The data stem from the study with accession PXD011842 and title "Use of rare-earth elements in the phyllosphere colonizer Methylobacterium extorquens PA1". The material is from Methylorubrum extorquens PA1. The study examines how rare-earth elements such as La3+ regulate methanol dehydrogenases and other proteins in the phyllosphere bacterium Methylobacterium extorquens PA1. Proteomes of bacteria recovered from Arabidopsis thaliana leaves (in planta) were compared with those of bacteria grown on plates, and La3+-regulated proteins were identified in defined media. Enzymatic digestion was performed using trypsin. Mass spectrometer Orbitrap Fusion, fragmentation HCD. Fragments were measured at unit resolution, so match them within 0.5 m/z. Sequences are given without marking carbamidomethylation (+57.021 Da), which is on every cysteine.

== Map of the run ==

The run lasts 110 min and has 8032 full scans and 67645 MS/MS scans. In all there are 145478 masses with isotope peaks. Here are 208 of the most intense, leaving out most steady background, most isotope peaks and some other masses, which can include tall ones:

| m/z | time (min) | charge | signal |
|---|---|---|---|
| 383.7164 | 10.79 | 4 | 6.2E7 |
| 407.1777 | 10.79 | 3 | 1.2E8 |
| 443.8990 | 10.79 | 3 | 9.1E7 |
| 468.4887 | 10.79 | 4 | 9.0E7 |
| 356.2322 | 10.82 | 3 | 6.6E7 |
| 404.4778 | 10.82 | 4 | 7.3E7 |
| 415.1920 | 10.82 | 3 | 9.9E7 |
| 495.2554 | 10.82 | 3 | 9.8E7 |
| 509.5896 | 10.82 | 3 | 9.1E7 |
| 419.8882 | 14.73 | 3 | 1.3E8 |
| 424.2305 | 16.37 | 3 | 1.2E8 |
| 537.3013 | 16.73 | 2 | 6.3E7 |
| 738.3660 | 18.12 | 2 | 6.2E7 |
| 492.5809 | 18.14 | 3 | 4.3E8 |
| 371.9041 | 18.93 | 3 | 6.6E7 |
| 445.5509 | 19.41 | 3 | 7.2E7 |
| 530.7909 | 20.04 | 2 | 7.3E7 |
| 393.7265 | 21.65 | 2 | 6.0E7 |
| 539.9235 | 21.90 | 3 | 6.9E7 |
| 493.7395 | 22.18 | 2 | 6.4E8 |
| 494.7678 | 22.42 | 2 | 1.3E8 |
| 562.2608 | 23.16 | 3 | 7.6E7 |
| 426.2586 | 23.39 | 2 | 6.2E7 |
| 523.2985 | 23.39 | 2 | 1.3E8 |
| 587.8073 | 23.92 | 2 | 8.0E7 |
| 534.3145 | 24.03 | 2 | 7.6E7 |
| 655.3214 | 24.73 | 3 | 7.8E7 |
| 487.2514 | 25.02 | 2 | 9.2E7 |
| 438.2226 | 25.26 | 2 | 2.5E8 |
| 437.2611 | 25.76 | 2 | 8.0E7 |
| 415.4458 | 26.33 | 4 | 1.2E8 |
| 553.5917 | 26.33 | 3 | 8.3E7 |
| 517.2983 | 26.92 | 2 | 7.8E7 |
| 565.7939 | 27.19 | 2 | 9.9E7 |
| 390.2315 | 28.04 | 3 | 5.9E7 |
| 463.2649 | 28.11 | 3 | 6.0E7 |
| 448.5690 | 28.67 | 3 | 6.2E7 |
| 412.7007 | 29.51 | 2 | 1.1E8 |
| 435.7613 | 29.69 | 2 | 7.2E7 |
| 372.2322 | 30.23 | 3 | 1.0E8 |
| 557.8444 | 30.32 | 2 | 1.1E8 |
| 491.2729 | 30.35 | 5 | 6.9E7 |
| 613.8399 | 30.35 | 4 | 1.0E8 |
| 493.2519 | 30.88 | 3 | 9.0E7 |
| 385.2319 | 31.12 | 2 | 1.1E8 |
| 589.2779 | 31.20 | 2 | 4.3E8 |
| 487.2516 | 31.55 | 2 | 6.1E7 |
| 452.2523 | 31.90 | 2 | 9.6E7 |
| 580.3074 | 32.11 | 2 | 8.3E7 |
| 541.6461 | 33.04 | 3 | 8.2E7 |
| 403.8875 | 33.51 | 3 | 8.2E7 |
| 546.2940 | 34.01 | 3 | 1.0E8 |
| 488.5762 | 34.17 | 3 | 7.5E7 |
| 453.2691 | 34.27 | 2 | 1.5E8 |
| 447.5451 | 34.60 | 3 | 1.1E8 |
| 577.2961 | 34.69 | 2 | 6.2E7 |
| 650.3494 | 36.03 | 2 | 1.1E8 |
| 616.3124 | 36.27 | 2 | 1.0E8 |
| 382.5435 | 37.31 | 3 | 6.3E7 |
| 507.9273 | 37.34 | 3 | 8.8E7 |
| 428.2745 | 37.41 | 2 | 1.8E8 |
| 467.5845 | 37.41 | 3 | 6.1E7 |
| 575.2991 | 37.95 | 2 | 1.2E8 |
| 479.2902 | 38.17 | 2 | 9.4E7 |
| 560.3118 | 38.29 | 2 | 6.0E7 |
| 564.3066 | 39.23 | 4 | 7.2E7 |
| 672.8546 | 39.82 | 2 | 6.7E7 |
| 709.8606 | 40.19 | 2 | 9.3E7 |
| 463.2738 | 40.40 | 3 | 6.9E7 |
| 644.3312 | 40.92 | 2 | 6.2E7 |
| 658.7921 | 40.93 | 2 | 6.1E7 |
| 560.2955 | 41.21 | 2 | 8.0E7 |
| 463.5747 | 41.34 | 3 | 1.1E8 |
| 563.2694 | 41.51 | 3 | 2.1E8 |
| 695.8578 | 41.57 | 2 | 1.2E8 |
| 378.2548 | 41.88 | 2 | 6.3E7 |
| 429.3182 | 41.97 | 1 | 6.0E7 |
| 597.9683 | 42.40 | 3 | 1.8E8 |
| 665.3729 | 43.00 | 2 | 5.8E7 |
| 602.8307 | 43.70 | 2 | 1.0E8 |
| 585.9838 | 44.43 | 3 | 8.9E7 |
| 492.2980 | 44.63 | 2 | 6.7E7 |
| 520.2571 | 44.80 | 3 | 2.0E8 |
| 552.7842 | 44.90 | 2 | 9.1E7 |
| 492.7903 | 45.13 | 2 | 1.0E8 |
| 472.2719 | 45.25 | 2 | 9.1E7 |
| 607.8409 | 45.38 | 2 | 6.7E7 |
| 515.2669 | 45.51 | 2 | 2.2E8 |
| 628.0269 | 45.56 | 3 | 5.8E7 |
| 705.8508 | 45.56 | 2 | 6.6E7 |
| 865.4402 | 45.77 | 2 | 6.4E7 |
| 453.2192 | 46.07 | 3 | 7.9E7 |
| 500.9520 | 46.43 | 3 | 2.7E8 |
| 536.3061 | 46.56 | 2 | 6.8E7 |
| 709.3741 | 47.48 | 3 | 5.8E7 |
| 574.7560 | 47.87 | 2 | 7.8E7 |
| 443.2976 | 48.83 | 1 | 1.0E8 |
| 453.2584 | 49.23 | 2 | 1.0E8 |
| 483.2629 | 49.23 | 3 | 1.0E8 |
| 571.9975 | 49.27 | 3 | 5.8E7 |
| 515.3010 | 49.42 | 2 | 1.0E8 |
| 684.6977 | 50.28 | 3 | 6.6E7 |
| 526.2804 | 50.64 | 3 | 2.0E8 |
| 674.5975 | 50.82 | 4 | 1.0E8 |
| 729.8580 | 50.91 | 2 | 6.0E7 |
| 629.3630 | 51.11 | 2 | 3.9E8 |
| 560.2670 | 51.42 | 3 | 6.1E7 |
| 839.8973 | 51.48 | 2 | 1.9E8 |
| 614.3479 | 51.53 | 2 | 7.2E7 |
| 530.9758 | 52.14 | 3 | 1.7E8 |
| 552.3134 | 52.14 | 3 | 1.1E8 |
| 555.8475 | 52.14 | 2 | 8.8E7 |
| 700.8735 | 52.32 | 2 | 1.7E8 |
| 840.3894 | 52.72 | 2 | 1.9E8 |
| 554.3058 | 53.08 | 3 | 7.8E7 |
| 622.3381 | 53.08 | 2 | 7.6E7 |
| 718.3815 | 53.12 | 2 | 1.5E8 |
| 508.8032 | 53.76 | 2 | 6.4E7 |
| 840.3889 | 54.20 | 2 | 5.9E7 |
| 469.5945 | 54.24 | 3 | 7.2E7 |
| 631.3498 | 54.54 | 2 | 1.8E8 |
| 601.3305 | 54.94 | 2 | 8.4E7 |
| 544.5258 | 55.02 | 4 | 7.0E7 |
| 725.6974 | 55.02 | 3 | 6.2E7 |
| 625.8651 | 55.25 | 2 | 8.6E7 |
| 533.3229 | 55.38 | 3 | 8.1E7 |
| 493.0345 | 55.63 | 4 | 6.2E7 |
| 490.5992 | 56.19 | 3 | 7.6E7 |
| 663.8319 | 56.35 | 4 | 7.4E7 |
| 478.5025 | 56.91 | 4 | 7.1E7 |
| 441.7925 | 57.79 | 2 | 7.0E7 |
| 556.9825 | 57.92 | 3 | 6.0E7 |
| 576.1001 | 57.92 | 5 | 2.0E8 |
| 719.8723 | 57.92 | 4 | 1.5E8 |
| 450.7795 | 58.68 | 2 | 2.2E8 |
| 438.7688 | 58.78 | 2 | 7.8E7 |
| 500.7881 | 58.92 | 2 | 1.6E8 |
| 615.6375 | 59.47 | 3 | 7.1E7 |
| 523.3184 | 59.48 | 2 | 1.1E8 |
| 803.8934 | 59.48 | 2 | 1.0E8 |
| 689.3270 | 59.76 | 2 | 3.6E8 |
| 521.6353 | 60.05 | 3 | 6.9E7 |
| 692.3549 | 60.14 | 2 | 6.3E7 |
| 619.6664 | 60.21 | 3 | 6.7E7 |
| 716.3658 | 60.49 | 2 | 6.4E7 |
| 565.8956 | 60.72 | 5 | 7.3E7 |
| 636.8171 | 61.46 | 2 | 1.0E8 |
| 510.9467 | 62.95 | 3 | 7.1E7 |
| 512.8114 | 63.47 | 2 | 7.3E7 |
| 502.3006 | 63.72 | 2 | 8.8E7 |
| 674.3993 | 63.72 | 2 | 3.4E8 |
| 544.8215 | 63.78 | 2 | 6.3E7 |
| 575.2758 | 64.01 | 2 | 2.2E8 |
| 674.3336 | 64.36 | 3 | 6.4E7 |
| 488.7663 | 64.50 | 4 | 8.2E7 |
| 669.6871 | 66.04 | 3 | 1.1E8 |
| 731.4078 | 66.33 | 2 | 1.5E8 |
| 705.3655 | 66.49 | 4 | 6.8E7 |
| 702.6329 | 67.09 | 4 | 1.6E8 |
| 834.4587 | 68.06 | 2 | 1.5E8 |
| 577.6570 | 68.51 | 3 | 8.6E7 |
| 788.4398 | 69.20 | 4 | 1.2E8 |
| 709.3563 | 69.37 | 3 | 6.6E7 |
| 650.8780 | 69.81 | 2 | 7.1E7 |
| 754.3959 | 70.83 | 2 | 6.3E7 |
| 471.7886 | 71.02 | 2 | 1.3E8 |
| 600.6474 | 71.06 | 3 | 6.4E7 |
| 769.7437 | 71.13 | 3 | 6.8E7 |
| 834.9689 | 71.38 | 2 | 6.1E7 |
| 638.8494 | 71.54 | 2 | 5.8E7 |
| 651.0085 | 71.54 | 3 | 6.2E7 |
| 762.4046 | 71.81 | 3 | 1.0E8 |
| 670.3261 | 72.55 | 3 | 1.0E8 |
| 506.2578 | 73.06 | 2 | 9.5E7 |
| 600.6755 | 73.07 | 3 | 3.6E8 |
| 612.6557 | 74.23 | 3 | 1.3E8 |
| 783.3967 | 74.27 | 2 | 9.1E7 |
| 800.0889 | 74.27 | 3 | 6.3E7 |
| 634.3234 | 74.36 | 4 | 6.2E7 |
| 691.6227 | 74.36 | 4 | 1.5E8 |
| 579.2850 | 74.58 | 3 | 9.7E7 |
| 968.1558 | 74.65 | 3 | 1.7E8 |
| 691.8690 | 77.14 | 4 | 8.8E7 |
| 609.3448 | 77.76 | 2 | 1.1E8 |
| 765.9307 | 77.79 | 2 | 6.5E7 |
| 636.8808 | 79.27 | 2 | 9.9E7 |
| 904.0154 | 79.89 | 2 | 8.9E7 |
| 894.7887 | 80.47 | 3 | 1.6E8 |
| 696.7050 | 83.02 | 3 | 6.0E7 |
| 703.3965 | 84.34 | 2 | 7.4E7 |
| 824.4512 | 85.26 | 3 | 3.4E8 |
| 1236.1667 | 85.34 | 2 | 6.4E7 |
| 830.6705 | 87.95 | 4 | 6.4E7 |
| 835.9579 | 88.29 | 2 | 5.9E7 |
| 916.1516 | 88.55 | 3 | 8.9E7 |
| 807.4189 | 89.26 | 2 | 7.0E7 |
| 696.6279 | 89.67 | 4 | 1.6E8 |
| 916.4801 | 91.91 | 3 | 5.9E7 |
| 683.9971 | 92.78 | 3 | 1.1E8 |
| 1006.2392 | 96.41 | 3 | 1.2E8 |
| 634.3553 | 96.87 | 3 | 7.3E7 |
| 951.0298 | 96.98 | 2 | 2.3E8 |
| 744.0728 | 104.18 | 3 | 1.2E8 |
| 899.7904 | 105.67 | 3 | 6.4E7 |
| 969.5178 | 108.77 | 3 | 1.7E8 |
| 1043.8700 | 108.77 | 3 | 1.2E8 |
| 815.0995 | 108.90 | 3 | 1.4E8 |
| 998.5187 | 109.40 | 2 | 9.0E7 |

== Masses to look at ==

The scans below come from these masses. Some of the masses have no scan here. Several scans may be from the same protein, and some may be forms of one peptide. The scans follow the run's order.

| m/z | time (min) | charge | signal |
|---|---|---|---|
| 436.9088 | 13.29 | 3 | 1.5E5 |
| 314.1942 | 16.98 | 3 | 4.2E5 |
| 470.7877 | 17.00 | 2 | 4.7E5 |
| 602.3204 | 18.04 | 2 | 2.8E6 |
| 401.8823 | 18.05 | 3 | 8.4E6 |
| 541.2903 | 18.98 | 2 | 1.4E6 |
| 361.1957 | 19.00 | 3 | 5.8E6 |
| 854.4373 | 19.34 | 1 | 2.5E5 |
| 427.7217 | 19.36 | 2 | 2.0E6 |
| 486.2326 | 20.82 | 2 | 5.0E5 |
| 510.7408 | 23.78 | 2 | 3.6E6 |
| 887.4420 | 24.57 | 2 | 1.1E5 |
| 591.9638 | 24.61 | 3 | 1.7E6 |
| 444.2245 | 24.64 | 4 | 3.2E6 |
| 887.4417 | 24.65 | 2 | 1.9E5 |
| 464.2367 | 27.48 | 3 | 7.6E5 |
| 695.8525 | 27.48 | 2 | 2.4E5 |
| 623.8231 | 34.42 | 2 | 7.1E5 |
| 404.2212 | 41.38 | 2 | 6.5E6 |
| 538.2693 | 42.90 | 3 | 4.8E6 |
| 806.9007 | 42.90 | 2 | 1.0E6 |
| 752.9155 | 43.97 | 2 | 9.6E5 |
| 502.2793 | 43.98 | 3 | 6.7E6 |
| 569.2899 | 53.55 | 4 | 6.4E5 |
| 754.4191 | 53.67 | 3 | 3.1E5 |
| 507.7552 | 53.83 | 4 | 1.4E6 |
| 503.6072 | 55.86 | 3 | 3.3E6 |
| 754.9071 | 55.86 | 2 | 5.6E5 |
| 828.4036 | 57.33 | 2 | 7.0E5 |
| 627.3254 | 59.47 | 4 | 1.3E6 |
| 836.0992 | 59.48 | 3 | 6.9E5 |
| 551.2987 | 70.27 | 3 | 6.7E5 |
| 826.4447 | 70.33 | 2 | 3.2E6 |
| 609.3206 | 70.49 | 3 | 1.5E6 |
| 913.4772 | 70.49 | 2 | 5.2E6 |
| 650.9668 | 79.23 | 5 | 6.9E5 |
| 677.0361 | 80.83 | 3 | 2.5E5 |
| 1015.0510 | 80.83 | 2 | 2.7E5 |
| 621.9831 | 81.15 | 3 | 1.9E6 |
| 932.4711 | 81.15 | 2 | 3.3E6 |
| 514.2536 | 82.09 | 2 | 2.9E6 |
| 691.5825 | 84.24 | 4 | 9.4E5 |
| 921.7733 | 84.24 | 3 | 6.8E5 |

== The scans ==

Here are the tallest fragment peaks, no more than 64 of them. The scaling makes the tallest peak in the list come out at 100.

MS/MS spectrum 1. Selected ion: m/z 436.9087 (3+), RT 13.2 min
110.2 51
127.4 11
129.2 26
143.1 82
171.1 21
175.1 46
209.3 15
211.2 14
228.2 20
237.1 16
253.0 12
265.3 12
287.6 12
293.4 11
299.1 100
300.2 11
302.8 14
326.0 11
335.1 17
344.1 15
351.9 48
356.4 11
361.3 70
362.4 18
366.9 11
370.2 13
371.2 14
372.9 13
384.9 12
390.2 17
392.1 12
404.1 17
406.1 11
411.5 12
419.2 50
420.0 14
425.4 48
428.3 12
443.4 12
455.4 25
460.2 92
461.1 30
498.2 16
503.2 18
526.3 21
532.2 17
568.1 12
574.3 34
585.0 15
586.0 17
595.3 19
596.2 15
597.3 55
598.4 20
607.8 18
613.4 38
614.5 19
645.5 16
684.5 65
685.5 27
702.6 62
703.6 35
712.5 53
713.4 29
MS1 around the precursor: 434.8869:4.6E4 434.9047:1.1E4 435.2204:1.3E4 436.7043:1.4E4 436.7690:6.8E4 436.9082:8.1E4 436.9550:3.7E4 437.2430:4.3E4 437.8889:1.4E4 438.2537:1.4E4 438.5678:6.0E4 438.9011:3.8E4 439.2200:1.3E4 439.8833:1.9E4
Assignment: ARAGVASVHVADR
P(correct): 99%
Assignments:
175.1  y1
361.3  y3
460.2  y4
597.3  y5
228.2  b2
299.1  b3
356.4  b4
455.4  b5
526.3  b6
613.4  b7
712.5  b8
425.4  b9 2+
568.1  b12 2+
211.2  b2-NH3
110.2  Imm-H
362.4  y3 13C
461.1  y4 13C
598.4  y5 13C
614.5  b7 13C
713.4  b8 13C

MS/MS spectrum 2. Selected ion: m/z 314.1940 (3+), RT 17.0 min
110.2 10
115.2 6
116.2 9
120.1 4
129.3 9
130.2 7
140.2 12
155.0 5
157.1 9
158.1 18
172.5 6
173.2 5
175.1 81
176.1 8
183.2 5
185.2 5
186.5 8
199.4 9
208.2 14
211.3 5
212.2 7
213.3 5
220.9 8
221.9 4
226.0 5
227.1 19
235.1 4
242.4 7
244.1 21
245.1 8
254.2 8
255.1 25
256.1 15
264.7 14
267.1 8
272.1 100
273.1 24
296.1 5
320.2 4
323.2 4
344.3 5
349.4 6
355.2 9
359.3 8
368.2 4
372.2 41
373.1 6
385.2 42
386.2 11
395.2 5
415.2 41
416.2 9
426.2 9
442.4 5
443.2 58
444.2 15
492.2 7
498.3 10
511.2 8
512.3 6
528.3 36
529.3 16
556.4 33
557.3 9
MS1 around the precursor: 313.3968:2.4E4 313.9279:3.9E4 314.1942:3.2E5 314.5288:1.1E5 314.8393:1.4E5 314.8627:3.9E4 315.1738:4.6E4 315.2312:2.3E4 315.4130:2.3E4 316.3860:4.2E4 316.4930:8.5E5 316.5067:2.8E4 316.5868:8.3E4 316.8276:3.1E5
Assignment: SRQALLPR
P(correct): 99%
Assignments:
175.1  y1
272.1  y2
385.2  y3
498.3  y4
244.1  b2
372.2  b3
443.2  b4
556.4  b5
157.1  y1-H2O
158.1  y1-NH3
254.2  y2-H2O
255.1  y2-NH3
368.2  y3-NH3
227.1  b2-NH3
373.1  b3 13C
386.2  y3 13C
444.2  b4 13C
557.3  b5 13C

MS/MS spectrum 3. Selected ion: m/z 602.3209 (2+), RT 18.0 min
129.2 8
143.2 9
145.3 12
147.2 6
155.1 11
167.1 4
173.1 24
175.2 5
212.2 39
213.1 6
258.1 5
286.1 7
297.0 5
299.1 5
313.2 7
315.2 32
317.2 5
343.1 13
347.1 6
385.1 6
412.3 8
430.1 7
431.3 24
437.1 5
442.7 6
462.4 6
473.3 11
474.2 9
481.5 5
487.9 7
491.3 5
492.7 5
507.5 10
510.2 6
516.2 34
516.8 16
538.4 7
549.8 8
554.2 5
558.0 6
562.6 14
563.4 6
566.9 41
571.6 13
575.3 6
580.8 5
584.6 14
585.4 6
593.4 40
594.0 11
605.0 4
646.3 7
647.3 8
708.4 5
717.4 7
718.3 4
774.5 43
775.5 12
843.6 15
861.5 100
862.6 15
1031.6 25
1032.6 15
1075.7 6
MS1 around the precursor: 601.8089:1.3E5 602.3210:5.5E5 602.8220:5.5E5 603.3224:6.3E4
Assignment: ATGLSGDEGLRK
P(correct): 99%
Assignments:
147.2  y1
473.3  y4
717.4  y6
774.5  y7
861.5  y8
431.3  y8 2+
487.9  y9 2+
1031.6  y10
516.2  y10 2+
566.9  y11 2+
173.1  b2
343.1  b4
430.1  b5
129.2  y1-H2O
286.1  y2-NH3
507.5  y10-H2O 2+
155.1  b2-H2O
212.2  b3-H2O
412.3  b5-H2O
145.3  a2
315.2  a4
593.4  parent-H2O 2+
775.5  y7 13C
862.6  y8 13C
1032.6  y10 13C

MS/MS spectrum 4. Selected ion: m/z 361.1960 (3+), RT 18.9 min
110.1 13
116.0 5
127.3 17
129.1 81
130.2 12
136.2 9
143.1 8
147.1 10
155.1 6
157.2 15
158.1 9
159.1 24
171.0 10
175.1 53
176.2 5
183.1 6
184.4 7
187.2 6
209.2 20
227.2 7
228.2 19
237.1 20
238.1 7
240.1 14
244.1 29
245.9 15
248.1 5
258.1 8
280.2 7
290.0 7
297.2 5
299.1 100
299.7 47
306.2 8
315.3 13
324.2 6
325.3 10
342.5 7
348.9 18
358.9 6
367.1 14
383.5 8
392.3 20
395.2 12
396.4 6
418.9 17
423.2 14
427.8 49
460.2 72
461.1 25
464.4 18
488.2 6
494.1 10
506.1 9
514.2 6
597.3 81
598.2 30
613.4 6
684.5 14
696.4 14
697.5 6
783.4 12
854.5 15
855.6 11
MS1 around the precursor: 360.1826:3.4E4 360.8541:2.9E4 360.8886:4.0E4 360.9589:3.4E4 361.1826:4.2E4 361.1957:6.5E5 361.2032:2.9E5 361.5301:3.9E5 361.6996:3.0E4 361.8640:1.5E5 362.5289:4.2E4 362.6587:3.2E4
Relative to scan 1, the neutral mass is about 227.14 Da lighter. Shared peaks include that scan's y1, y4 and y5. Shifted by that mass: scan 1's b4 to 129.1 (b2 here), b5 to 228.2 (b3 here).
Assignment: AGVASVHVADR
P(correct): 99%
Assignments:
175.1  y1
460.2  y4
597.3  y5
696.4  y6
348.9  y6 2+
783.4  y7
392.3  y7 2+
854.5  y8
427.8  y8 2+
506.1  y10 2+
129.1  b2
228.2  b3
157.2  y1-H2O
418.9  y8-H2O 2+
299.1  b4 or y5 2+
110.1  Imm-H
461.1  y4 13C
598.2  y5 13C
697.5  y6 13C

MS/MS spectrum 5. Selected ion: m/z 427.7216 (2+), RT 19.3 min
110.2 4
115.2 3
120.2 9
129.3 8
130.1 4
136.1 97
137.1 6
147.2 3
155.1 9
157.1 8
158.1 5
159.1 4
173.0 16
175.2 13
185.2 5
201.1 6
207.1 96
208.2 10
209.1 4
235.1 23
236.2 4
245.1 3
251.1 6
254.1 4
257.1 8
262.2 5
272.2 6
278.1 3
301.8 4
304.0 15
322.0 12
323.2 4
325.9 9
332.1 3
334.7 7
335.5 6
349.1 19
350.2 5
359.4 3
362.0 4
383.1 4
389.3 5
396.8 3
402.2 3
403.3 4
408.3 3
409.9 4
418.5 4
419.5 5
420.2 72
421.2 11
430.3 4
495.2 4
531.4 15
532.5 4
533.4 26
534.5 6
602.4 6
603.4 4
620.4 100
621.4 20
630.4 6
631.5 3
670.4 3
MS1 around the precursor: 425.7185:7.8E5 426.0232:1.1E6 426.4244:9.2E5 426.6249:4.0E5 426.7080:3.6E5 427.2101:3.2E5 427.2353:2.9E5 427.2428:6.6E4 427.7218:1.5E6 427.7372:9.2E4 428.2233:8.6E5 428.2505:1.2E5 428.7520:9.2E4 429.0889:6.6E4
Assignment: AYSIASSR
P(correct): 99%
Assignments:
175.2  y1
262.2  y2
349.1  y3
420.2  y4
533.4  y5
620.4  y6
235.1  b2
322.0  b3
157.1  y1-H2O
245.1  y2-NH3
332.1  y3-NH3
402.2  y4-H2O
304.0  b3-H2O
207.1  a2
136.1  Imm-Y
350.2  y3 13C
421.2  y4 13C
534.5  y5 13C
621.4  y6 13C

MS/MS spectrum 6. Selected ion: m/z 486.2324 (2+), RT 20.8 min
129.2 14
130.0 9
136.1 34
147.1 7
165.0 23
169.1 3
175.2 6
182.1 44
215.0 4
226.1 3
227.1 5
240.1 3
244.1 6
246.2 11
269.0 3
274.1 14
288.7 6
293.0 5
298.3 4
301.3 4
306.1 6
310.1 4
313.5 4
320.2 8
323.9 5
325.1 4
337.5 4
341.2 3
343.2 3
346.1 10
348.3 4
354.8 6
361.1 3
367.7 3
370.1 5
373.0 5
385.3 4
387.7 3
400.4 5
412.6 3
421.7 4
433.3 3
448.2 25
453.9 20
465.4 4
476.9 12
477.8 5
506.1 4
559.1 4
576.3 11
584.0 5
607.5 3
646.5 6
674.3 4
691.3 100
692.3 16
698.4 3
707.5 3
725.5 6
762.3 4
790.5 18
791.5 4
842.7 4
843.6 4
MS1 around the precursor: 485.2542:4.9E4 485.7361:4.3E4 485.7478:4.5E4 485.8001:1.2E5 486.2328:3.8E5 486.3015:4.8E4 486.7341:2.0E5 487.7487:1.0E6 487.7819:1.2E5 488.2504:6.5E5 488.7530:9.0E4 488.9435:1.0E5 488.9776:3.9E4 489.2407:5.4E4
Assignment: RYQQDVY
P(correct): 98%
Assignments:
182.1  y1
320.2  b2
448.2  b3
576.3  b4
691.3  b5
346.1  b5 2+
790.5  b6
674.3  b5-NH3
129.2  a1
762.3  a6
136.1  Imm-Y
692.3  b5 13C
791.5  b6 13C

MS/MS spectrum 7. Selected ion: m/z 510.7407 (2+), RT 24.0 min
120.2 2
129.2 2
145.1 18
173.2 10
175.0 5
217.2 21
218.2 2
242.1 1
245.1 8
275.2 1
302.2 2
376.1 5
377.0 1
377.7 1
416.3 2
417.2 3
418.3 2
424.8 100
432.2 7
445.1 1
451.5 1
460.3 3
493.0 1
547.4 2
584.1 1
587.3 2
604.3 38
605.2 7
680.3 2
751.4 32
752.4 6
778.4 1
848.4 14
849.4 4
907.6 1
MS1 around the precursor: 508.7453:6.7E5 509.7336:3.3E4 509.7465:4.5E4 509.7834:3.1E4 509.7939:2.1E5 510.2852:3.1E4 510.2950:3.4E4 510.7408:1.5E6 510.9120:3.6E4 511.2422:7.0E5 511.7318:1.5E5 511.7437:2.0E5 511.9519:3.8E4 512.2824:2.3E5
Assignment: TAPFGDQER
P(correct): 99%
Assignments:
432.2  y3
604.3  y5
751.4  y6
376.1  y6 2+
848.4  y7
424.8  y7 2+
460.3  y8 2+
173.2  b2
417.2  b4
587.3  y5-NH3
145.1  a2
120.2  Imm-F
605.2  y5 13C
752.4  y6 13C
849.4  y7 13C

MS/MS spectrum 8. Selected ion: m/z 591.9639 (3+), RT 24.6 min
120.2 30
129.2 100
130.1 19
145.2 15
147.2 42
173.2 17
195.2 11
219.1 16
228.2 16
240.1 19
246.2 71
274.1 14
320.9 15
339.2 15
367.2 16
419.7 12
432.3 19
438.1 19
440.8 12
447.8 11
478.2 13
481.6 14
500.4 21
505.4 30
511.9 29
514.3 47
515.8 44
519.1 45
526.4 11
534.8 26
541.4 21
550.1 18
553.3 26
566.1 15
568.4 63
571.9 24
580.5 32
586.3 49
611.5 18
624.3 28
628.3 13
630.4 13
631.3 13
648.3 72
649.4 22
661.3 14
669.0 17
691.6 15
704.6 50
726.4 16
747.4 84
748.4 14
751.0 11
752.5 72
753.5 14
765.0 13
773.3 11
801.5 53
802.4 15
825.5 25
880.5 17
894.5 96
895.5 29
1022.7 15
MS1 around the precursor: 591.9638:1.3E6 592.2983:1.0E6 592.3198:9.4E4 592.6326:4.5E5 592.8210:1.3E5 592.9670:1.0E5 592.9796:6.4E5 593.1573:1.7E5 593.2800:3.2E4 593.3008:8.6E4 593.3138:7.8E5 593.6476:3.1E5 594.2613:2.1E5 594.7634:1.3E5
Assignment: ATGHADAQKFVESGEVK
P(correct): 99%
Assignments:
147.2  y1
246.2  y2
432.3  y4
519.1  y5
648.3  y6
747.4  y7
894.5  y8
447.8  y8 2+
1022.7  y9
511.9  y9 2+
611.5  y11 2+
669.0  y12 2+
704.6  y13 2+
515.8  y14 3+
801.5  y15 2+
568.4  y16 3+
173.2  b2
367.2  b4
553.3  b6
624.3  b7
752.5  b8
880.5  b9
440.8  b9 2+
514.3  b10 2+
628.3  b12 2+
765.0  b15 2+
228.2  y2-H2O
630.4  y6-H2O
631.3  y6-NH3
505.4  b10-H2O 2+
145.2  a2
339.2  a4
586.3  parent-H2O 3+
120.2  Imm-F
649.4  y6 13C
748.4  y7 13C
753.5  b8 13C
895.5  y8 13C

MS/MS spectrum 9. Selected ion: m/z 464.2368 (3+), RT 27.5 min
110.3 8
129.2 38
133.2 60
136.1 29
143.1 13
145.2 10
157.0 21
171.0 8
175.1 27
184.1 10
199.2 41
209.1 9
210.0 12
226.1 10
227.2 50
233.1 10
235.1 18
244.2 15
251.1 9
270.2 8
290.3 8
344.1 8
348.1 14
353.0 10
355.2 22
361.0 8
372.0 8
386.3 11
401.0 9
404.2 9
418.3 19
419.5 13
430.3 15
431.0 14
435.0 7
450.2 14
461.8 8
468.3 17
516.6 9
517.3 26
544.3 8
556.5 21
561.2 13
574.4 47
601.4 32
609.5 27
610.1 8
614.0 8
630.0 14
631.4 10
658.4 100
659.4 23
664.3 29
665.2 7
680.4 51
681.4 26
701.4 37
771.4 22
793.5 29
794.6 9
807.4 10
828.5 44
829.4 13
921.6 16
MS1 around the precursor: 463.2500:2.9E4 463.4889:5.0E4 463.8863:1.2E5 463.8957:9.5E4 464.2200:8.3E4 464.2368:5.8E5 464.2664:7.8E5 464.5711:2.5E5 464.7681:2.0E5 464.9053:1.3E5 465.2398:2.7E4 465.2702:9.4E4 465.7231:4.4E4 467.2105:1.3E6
Assignment: DQPEKIYVQDR
P(correct): 99%
Assignments:
175.1  y1
290.3  y2
418.3  y3
517.3  y4
680.4  y5
793.5  y6
921.6  y7
574.4  y9 2+
244.2  b2
226.1  b2-H2O
227.2  b2-NH3
136.1  Imm-Y
681.4  y5 13C
794.6  y6 13C

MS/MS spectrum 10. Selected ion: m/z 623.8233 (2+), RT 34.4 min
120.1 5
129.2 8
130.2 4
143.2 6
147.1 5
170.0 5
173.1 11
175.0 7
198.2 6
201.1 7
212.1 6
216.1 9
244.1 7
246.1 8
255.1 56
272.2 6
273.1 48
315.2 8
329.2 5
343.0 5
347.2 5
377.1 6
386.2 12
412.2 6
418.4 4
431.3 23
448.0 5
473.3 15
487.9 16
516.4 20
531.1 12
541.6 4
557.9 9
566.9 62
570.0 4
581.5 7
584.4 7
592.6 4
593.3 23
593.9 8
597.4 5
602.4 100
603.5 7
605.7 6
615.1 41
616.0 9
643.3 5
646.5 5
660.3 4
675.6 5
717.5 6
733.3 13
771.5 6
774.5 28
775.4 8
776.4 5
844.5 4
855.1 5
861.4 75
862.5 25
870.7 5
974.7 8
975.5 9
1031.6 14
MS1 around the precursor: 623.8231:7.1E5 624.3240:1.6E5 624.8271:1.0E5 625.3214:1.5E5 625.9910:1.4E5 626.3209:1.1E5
Compared with scan 3, the neutral mass is about 43.00 Da heavier. Shared peaks include scan 3's y6, y7, y8, y8 2+, y9 2+, y10, y10 2+ and y11 2+. Shifted by that mass: scan 3's b2 to 216.1, b4 to 386.2.
Assignment: (carb)-ATGLSGDEGLRK
P(correct): 85%
Not ruled out: none of these (prob. 15%)
Assignments:
147.1  y1
602.4  y5
717.5  y6
774.5  y7
861.4  y8
431.3  y8 2+
974.7  y9
487.9  y9 2+
1031.6  y10
516.4  y10 2+
566.9  y11 2+
216.1  b2
273.1  b3
386.2  b4
129.2  y1-H2O
584.4  y5-H2O
844.5  y8-NH3
557.9  y11-H2O 2+
198.2  b2-H2O
255.1  b3-H2O
473.3  b5 or y4
615.1  parent-H2O 2+
603.5  y5 13C
775.4  y7 13C
862.5  y8 13C

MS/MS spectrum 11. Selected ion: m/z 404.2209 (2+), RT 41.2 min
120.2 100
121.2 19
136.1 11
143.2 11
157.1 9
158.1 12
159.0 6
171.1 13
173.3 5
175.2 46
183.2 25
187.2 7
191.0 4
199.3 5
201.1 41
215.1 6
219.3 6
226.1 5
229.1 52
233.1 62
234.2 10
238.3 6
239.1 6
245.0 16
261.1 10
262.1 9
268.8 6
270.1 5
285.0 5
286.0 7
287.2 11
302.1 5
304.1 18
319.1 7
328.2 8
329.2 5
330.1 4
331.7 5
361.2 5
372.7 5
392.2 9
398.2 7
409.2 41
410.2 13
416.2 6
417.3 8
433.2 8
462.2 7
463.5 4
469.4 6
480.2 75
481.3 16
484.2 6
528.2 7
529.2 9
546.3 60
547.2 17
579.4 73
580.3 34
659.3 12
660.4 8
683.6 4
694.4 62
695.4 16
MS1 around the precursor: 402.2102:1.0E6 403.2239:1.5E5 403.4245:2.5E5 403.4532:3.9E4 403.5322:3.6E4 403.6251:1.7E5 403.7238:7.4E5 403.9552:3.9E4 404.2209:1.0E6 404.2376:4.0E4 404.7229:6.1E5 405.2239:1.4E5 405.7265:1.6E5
Assignment: IDVAFSR
P(correct): 99%
Assignments:
175.2  y1
409.2  y3
480.2  y4
579.4  y5
694.4  y6
229.1  b2
328.2  b3
546.3  b5
157.1  y1-H2O
158.1  y1-NH3
245.0  y2-NH3
392.2  y3-NH3
462.2  y4-H2O
528.2  b5-H2O
201.1  a2
120.2  Imm-F
410.2  y3 13C
481.3  y4 13C
547.2  b5 13C
580.3  y5 13C
695.4  y6 13C

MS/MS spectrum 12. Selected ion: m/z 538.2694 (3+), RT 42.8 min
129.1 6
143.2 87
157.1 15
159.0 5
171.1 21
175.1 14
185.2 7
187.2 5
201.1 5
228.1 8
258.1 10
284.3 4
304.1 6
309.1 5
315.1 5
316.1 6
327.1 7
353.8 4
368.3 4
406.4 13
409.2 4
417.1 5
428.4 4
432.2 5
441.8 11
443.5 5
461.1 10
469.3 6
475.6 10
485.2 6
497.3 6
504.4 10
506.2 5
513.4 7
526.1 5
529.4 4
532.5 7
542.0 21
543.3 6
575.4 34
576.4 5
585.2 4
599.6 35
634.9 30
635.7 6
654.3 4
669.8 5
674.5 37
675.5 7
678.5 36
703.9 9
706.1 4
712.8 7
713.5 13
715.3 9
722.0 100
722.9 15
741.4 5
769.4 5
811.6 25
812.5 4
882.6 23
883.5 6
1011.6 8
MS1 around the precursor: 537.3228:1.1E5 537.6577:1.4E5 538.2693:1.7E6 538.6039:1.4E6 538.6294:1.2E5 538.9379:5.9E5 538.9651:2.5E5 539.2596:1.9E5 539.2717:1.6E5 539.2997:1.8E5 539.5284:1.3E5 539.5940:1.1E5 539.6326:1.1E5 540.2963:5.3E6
Assignment: GLSSADAEAHVASLER
P(correct): 99%
Assignments:
175.1  y1
304.1  y2
504.4  y4
575.4  y5
674.5  y6
811.6  y7
406.4  y7 2+
882.6  y8
441.8  y8 2+
1011.6  y9
542.0  y10 2+
599.6  y11 2+
634.9  y12 2+
678.5  y13 2+
722.0  y14 2+
171.1  b2
258.1  b3
157.1  y1-H2O
143.2  a2
576.4  y5 13C
675.5  y6 13C
812.5  y7 13C
883.5  y8 13C

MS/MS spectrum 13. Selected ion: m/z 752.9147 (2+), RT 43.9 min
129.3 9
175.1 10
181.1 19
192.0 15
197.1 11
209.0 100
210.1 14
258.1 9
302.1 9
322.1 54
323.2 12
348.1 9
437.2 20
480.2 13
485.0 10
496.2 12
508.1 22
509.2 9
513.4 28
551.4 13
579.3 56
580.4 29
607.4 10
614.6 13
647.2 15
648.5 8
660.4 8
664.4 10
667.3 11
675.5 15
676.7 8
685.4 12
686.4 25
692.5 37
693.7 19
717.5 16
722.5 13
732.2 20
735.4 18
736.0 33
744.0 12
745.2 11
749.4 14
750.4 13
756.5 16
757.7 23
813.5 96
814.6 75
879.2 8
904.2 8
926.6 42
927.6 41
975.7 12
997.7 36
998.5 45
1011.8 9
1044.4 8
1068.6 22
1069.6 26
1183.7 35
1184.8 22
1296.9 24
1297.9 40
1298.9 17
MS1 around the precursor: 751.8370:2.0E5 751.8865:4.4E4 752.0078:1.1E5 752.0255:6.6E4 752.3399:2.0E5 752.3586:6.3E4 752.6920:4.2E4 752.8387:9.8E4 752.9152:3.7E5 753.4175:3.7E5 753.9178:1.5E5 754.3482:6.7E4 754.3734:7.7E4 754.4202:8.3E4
Assignment: AHLDAALGAATPIQR
P(correct): 99%
Assignments:
175.1  y1
513.4  y4
614.6  y5
685.4  y6
756.5  y7
813.5  y8
926.6  y9
997.7  y10
1068.6  y11
1183.7  y12
1296.9  y13
717.5  y14 2+
209.0  b2
322.1  b3
437.2  b4
508.1  b5
579.3  b6
692.5  b7
749.4  b8
181.1  a2
480.2  a5
551.4  a6
744.0  parent-H2O 2+
509.2  b5 13C
580.4  b6 13C
693.7  b7 13C

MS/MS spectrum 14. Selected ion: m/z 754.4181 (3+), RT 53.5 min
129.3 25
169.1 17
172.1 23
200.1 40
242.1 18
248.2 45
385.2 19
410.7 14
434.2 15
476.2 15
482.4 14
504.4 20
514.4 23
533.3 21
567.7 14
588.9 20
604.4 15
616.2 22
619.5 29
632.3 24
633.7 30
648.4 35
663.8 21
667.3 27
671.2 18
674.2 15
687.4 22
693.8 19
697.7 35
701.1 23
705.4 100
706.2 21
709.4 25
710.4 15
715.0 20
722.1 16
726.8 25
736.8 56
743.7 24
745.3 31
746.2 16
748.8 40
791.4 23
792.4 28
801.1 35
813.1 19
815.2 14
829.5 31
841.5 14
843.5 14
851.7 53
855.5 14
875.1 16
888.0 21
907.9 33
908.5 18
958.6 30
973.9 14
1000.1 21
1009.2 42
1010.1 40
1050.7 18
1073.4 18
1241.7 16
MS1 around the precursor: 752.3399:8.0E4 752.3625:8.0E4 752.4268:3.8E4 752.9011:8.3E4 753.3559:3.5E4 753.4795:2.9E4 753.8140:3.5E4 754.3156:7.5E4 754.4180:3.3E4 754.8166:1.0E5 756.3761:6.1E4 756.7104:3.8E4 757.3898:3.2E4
Assignment: FPTTLTAEHLNTVTRPLPPR
P(correct): 98%
Assignments:
482.4  y4
701.1  y12 2+
801.1  y14 2+
851.7  y15 2+
907.9  y16 2+
958.6  y17 2+
1009.2  y18 2+
705.4  y19 3+
663.8  b12 2+
843.5  b8-H2O
604.4  b11-H2O 2+
748.8  parent-H2O 3+

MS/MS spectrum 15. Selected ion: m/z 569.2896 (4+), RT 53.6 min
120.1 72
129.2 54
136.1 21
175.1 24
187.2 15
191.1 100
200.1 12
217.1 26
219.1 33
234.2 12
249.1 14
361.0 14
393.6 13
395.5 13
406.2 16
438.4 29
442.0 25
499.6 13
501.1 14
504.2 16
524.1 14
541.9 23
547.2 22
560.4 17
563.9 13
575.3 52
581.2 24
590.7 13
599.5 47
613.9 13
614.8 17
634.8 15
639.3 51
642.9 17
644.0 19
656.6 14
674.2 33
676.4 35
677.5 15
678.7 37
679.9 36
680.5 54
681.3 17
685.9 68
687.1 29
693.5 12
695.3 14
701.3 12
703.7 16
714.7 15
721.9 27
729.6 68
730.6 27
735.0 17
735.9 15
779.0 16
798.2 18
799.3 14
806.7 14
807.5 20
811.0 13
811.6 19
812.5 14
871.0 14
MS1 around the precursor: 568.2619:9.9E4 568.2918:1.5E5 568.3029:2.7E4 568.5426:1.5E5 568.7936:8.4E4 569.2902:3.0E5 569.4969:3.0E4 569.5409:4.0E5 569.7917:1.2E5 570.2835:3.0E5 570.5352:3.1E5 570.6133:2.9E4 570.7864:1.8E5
Compared with scan 12, the neutral mass is about 661.34 Da heavier. The peaks in common include that scan's y4, y5, y6, y7, y11 2+, y12 2+, y13 2+ and y14 2+.
Assignment: AFESVKGLSSADAEAHVASLER
P(correct): 99%
Assignments:
175.1  y1
504.2  y4
575.3  y5
674.2  y6
811.6  y7
599.5  y11 2+
634.8  y12 2+
678.7  y13 2+
721.9  y14 2+
871.0  y17 2+
219.1  b2
191.1  a2
120.1  Imm-F

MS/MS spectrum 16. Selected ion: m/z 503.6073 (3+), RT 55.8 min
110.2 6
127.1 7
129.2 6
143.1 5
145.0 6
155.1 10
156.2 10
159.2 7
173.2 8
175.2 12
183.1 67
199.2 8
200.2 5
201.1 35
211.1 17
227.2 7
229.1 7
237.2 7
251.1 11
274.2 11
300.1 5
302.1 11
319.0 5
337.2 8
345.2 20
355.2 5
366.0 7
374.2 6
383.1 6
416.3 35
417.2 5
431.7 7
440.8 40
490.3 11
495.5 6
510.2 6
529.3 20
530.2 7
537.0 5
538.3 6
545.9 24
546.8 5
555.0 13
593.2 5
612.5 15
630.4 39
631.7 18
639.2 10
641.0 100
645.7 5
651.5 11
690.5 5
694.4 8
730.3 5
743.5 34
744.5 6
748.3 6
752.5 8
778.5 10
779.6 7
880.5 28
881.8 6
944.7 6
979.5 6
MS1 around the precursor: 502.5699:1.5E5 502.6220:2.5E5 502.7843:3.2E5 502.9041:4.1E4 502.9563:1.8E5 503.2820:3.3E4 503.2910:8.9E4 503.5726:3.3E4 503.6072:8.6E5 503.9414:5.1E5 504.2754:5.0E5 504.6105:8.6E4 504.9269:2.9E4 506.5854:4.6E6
Assignment: EVGDEVHLTIAAVR
P(correct): 99%
Assignments:
175.2  y1
274.2  y2
345.2  y3
173.2  y3 2+
416.3  y4
529.3  y5
630.4  y6
743.5  y7
880.5  y8
440.8  y8 2+
979.5  y9
490.3  y9 2+
555.0  y10 2+
641.0  y12 2+
690.5  y13 2+
229.1  b2
545.9  y10-H2O 2+
211.1  b2-H2O
748.3  b7-H2O
538.3  b10-H2O 2+
201.1  a2
612.5  y11 2+ or y6-H2O
110.2  Imm-H
417.2  y4 13C
744.5  y7 13C

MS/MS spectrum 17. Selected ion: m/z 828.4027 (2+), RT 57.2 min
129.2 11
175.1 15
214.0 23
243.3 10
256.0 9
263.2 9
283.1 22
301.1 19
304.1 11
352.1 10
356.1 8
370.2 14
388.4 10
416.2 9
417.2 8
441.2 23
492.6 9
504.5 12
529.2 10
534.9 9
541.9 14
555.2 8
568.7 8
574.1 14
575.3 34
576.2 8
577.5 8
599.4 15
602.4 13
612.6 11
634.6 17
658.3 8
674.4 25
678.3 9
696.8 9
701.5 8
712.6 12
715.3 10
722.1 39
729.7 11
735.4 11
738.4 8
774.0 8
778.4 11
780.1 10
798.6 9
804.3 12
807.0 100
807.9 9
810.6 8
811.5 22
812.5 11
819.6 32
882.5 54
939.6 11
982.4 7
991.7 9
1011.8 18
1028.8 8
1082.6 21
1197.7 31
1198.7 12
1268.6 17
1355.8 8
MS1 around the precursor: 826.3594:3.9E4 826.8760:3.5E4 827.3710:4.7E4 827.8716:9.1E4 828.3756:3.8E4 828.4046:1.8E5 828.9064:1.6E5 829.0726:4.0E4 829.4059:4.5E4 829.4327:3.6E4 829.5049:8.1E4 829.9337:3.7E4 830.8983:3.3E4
Relative to scan 12, this peptide measures about 43.00 Da heavier. Recurring here: scan 12's y5, y6, y7, y8, y10 2+, y11 2+, y13 2+ and y14 2+. Shifted by that mass: that scan's b2 to 214.0, b3 to 301.1.
Assignment: (carb)-GLSSADAEAHVASLER
P(correct): 90%
Assignments:
175.1  y1
304.1  y2
575.3  y5
674.4  y6
811.5  y7
882.5  y8
1082.6  y10
541.9  y10 2+
1197.7  y11
599.4  y11 2+
1268.6  y12
1355.8  y13
678.3  y13 2+
722.1  y14 2+
778.4  y15 2+
214.0  b2
301.1  b3
388.4  b4
574.1  b6
774.0  b8
982.4  b10
283.1  b3-H2O
370.2  b4-H2O
441.2  b5-H2O
819.6  parent-H2O 2+
576.2  y5 13C
812.5  y7 13C
1198.7  y11 13C

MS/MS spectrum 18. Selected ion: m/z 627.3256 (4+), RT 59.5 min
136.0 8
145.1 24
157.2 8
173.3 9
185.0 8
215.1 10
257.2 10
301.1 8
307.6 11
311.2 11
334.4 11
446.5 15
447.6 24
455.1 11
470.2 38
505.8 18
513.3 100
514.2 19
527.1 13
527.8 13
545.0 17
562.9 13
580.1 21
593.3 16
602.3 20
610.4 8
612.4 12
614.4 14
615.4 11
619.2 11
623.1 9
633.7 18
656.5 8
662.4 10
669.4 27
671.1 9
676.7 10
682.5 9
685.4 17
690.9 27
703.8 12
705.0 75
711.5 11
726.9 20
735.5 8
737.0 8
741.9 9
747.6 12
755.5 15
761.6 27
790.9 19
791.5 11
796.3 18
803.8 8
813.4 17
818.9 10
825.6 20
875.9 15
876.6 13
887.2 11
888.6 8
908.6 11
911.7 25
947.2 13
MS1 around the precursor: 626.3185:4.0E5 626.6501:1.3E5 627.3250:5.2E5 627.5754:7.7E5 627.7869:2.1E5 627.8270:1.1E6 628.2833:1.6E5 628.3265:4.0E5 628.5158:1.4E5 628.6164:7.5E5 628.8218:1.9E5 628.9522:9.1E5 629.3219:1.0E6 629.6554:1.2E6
Against scan 13, the neutral mass is about 1001.46 Da heavier. The peaks in common include that scan's y4, y5, y6 and y8.
Assignment: TAPFGDQERAHLDAALGAATPIQR
P(correct): 90%
Assignments:
513.3  y4
614.4  y5
685.4  y6
813.4  y8
173.3  b2
662.4  b12 2+
755.5  b14 2+
790.9  b15 2+
875.9  b17 2+
911.7  b18 2+
947.2  b19 2+
157.2  y1-H2O
145.1  a2
623.1  parent-H2O 4+
514.2  y4 13C

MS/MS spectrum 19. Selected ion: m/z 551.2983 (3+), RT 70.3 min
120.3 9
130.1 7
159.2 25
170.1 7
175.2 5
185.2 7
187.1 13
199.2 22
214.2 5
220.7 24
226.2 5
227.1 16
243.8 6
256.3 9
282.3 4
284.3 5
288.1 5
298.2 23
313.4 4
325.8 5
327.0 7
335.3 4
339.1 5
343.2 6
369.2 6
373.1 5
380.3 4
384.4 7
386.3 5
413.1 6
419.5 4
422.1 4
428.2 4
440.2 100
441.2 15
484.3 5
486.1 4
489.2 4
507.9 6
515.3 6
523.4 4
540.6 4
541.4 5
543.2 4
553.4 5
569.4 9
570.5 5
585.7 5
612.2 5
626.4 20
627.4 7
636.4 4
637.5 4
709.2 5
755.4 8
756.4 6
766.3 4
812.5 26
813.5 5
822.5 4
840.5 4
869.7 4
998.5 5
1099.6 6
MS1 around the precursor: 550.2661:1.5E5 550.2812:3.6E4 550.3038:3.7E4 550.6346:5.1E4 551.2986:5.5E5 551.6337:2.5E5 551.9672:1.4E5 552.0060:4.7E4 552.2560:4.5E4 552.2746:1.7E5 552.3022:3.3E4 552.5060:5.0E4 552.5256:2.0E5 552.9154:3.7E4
Assignment: LIAIAATWGEGEPPAR
P(correct): 99%
Assignments:
175.2  y1
343.2  y3
440.2  y4
220.7  y4 2+
569.4  y5
626.4  y6
755.4  y7
812.5  y8
998.5  y9
1099.6  y10
227.1  b2
298.2  b3
553.4  b6
840.5  b8
822.5  b8-H2O
199.2  a2
159.2  Imm-W
441.2  y4 13C
627.4  y6 13C
813.5  y8 13C

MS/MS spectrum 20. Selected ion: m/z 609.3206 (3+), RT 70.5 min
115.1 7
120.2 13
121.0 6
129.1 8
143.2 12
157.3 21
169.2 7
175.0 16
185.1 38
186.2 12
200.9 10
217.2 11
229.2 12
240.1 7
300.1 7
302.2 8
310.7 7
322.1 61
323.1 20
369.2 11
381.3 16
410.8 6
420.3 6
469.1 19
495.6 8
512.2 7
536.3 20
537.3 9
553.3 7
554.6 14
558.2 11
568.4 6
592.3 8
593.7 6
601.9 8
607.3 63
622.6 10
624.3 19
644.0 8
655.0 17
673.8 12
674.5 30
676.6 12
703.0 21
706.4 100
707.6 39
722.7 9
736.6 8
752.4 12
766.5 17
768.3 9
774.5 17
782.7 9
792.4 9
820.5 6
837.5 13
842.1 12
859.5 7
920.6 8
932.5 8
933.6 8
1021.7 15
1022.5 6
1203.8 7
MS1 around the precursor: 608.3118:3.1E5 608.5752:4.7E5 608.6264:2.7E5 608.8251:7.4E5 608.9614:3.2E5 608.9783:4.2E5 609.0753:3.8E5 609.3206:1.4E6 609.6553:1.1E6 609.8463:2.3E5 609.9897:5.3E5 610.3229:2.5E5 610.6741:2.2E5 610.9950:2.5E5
Assignment: ALAPAEAPADNVVAVDFR
P(correct): 99%
Assignments:
175.0  y1
322.1  y2
536.3  y4
607.3  y5
706.4  y6
185.1  b2
624.3  b7
792.4  b9
120.2  Imm-F
537.3  y4 13C
707.6  y6 13C

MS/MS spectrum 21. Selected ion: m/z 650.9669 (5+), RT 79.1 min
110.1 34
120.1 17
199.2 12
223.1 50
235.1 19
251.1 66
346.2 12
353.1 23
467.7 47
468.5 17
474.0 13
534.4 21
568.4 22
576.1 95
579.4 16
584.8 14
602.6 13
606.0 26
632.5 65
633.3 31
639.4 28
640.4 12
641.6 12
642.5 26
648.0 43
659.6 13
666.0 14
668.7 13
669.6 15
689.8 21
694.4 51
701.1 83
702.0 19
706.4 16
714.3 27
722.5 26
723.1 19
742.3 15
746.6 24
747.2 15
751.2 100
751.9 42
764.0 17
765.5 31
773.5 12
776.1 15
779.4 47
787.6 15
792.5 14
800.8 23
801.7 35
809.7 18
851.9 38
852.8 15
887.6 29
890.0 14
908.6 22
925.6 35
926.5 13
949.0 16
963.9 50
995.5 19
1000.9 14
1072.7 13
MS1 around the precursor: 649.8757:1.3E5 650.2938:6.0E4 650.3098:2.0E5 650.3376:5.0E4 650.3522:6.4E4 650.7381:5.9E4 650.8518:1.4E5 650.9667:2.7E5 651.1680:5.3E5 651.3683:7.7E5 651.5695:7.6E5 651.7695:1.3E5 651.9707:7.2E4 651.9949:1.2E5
Assignment: HLIDLIERFPTTLTAEHLNTVTRPLPPR
P(correct): 99%
Assignments:
579.4  y5
576.1  y10 2+
632.5  y11 2+
765.5  y13 2+
851.9  y15 2+
606.0  y16 3+
251.1  b2
668.7  b11 2+
346.2  b3-H2O
223.1  a2
701.1  y12 2+ or b18 3+
110.1  Imm-H
120.1  Imm-F

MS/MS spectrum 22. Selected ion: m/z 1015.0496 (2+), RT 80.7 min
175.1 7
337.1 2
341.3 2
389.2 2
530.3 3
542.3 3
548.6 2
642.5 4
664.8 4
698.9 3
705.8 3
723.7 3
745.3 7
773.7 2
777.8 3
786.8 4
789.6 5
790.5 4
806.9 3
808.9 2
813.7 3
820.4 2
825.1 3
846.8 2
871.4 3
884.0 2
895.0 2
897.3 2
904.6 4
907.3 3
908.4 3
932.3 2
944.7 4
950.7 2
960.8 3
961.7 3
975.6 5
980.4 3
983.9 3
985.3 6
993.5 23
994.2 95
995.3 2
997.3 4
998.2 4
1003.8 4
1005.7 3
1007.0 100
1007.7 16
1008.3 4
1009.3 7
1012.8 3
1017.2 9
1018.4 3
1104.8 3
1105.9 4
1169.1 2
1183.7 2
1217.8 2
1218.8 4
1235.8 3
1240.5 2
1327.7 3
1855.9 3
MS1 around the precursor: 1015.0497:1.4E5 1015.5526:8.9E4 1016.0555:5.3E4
Assignment: (carb)-ALLAERDITTLSPTTVER
P(correct): 85%
Not ruled out: none of these (prob. 15%)
Assignments:
175.1  y1
789.6  y7
1003.8  y9
1104.8  y10
1217.8  y11
341.3  b3
1327.7  b12
1007.0  parent-NH3 2+
790.5  y7 13C

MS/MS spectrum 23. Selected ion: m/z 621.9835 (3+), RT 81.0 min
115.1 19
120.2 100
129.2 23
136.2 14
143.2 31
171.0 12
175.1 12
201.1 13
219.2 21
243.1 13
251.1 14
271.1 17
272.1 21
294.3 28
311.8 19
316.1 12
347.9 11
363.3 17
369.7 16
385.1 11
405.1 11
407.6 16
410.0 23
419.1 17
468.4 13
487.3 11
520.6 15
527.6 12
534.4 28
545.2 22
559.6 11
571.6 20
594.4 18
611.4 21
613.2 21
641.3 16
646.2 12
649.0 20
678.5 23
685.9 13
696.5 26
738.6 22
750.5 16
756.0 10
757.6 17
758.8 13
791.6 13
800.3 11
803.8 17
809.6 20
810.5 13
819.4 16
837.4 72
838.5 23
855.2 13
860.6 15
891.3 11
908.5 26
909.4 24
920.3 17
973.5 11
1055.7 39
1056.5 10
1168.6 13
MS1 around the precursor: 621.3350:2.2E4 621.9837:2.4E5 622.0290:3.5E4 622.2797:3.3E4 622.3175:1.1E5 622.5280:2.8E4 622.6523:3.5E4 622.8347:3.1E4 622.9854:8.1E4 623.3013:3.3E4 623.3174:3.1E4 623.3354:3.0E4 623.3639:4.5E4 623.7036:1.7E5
Assignment: AAEPLTILFASESGNSEK
P(correct): 99%
Assignments:
363.3  y3
534.4  y5
750.5  y7
837.4  y8
908.5  y9
1055.7  y10
1168.6  y11
641.3  y12 2+
143.2  b2
272.1  b3
696.5  b7
809.6  b8
129.2  y1-H2O
819.4  y8-H2O
678.5  b7-H2O
115.1  a2
120.2  Imm-F
810.5  b8 13C
838.5  y8 13C
1056.5  y10 13C

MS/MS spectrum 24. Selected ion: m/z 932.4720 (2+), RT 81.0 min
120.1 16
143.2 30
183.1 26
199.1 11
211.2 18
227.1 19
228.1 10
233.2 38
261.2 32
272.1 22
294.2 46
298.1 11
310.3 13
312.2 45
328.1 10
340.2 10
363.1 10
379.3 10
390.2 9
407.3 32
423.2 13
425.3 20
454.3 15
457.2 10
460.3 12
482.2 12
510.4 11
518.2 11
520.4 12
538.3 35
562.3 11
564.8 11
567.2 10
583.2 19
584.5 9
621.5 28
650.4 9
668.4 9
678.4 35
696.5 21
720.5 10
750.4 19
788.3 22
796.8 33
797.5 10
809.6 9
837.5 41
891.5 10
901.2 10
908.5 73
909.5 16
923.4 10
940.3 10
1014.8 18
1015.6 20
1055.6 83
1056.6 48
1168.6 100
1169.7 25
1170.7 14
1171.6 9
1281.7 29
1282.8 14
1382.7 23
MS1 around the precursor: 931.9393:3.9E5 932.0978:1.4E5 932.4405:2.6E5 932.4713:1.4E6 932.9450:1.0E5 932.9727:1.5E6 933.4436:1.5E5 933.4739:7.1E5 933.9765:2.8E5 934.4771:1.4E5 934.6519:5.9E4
The same neutral mass as scan 23, at another charge and at about the same time. The peaks in common include that scan's b7, b8, y3, y7, y8, y9, y10 and y11.
Assignment: AAEPLTILFASESGNSEK
P(correct): 99%
Assignments:
363.1  y3
621.5  y6
750.4  y7
837.5  y8
908.5  y9
1055.6  y10
1168.6  y11
1281.7  y12
1382.7  y13
796.8  y15 2+
143.2  b2
272.1  b3
482.2  b5
583.2  b6
696.5  b7
809.6  b8
460.3  y4-NH3
891.5  y9-NH3
678.4  b7-H2O
454.3  a5
668.4  a7
923.4  parent-H2O 2+
120.1  Imm-F
909.5  y9 13C
1056.6  y10 13C
1169.7  y11 13C
1282.8  y12 13C

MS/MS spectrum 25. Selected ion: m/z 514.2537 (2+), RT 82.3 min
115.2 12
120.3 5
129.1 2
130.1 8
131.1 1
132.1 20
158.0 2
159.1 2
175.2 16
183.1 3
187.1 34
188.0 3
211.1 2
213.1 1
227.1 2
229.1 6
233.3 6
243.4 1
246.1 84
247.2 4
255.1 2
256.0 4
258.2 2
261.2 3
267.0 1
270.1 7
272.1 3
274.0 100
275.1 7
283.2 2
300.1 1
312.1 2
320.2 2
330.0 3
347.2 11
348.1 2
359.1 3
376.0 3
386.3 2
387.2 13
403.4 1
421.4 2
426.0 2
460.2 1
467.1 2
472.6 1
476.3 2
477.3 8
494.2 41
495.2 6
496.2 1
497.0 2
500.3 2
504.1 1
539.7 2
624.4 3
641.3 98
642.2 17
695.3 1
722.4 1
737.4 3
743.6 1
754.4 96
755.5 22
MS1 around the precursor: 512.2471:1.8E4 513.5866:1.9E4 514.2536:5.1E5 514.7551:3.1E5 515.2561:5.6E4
Assignment: SWLFFGDR
P(correct): 99%
Assignments:
175.2  y1
347.2  y3
494.2  y4
641.3  y5
754.4  y6
274.0  b2
387.2  b3
272.1  y2-H2O
476.3  y4-H2O
477.3  y4-NH3
737.4  y6-NH3
256.0  b2-H2O
246.1  a2
359.1  a3
159.1  Imm-W
495.2  y4 13C
642.2  y5 13C
755.5  y6 13C

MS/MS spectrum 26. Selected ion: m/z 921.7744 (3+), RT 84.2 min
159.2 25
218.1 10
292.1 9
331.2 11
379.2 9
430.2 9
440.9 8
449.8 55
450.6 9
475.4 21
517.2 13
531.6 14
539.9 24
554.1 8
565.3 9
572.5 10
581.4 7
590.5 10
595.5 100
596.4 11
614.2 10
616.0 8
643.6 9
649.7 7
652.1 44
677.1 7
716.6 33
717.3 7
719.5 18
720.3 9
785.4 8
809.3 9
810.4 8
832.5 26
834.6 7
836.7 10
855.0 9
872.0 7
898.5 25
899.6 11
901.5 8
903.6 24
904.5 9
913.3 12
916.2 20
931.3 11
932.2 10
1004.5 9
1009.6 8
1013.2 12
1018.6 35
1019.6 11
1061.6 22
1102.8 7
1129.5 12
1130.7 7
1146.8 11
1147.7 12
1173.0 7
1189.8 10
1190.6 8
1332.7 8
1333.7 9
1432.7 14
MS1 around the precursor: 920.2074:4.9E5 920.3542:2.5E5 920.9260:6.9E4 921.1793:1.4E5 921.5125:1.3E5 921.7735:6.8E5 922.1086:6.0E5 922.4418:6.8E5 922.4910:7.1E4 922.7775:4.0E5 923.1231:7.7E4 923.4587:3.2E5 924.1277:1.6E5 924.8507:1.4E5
Assignment: HFTHDFLYQLEWQDALEDGSLAK
P(correct): 99%
Assignments:
218.1  y2
331.2  y3
475.4  y5
590.5  y6
719.5  y7
832.5  y8
903.6  y9
1018.6  y10
1146.8  y11
1332.7  y12
1189.8  y20 2+
785.4  b6
898.5  b7
449.8  b7 2+
1061.6  b8
531.6  b8 2+
595.5  b9 2+
652.1  b10 2+
716.6  b11 2+
931.3  b14 2+
916.2  parent-H2O 3+
159.2  Imm-W
720.3  y7 13C
899.6  b7 13C
904.5  y9 13C
1019.6  y10 13C

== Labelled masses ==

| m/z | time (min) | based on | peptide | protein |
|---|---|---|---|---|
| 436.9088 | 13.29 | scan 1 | ARAGVASVHVADR | cysJ |
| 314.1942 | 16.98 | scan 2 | SRQALLPR | cysJ |
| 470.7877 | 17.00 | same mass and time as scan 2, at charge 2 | SRQALLPR | cysJ |
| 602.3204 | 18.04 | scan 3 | ATGLSGDEGLRK | cysJ |
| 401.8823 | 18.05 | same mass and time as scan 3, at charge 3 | ATGLSGDEGLRK | cysJ |
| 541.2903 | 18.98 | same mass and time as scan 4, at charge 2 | AGVASVHVADR | cysJ |
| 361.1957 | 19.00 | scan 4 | AGVASVHVADR | cysJ |
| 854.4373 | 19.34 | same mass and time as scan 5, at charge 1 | AYSIASSR | cysJ |
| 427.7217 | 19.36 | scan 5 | AYSIASSR | cysJ |
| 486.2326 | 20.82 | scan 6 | RYQQDVY | cysJ |
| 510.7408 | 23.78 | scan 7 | TAPFGDQER | cysJ |
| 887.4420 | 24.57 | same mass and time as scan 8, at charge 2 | ATGHADAQKFVESGEVK | cysJ |
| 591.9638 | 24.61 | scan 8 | ATGHADAQKFVESGEVK | cysJ |
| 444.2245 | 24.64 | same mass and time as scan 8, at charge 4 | ATGHADAQKFVESGEVK | cysJ |
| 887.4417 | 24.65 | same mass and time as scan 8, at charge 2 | ATGHADAQKFVESGEVK | cysJ |
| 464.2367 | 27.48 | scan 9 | DQPEKIYVQDR | cysJ |
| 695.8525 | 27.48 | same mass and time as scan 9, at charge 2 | DQPEKIYVQDR | cysJ |
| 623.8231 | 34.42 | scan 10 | (carb)-ATGLSGDEGLRK | cysJ |
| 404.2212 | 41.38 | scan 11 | IDVAFSR | cysJ |
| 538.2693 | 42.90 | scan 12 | GLSSADAEAHVASLER | cysJ |
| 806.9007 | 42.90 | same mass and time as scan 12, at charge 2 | GLSSADAEAHVASLER | cysJ |
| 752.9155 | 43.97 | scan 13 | AHLDAALGAATPIQR | cysJ |
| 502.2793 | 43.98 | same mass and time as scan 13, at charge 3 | AHLDAALGAATPIQR | cysJ |
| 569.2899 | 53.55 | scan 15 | AFESVKGLSSADAEAHVASLER | cysJ |
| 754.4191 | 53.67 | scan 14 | FPTTLTAEHLNTVTRPLPPR | cysJ |
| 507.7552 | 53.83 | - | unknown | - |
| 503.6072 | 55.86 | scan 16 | EVGDEVHLTIAAVR | cysJ |
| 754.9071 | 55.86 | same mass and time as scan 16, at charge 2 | EVGDEVHLTIAAVR | cysJ |
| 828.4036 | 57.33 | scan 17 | (carb)-GLSSADAEAHVASLER | cysJ |
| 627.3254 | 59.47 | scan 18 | TAPFGDQERAHLDAALGAATPIQR | cysJ |
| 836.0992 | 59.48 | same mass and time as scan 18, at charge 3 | TAPFGDQERAHLDAALGAATPIQR | cysJ |
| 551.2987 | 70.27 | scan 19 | LIAIAATWGEGEPPAR | cysJ |
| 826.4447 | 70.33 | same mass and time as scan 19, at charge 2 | LIAIAATWGEGEPPAR | cysJ |
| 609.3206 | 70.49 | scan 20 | ALAPAEAPADNVVAVDFR | cysJ |
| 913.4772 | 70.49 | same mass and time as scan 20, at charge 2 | ALAPAEAPADNVVAVDFR | cysJ |
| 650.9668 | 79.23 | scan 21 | HLIDLIERFPTTLTAEHLNTVTRPLPPR | cysJ |
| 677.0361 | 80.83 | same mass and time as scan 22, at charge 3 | (carb)-ALLAERDITTLSPTTVER | cysJ |
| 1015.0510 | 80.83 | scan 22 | (carb)-ALLAERDITTLSPTTVER | cysJ |
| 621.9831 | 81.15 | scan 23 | AAEPLTILFASESGNSEK | cysJ |
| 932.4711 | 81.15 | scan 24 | AAEPLTILFASESGNSEK | cysJ |
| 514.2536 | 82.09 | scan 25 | SWLFFGDR | cysJ |
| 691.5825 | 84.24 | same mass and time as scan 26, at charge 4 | HFTHDFLYQLEWQDALEDGSLAK | cysJ |
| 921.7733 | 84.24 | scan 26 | HFTHDFLYQLEWQDALEDGSLAK | cysJ |

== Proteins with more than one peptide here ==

- Scans 1, 2, 3, 4, 5, 6, 7, 8, 9, 10, 11, 12, 13, 14, 15, 16, 17, 18, 19, 20, 21, 22, 23, 24, 25 and 26: 23 peptides of Sulfite reductase [NADPH] flavoprotein alpha-component (cysJ, A0A2N9ASB8, Methylorubrum extorquens). These scans cover residues 6-37, 67-84, 119-134, 211-228, 299-328, 332-348, 355-390, 392-405, 412-424, 479-527, 565-586 and 589-595 of its 595 residues.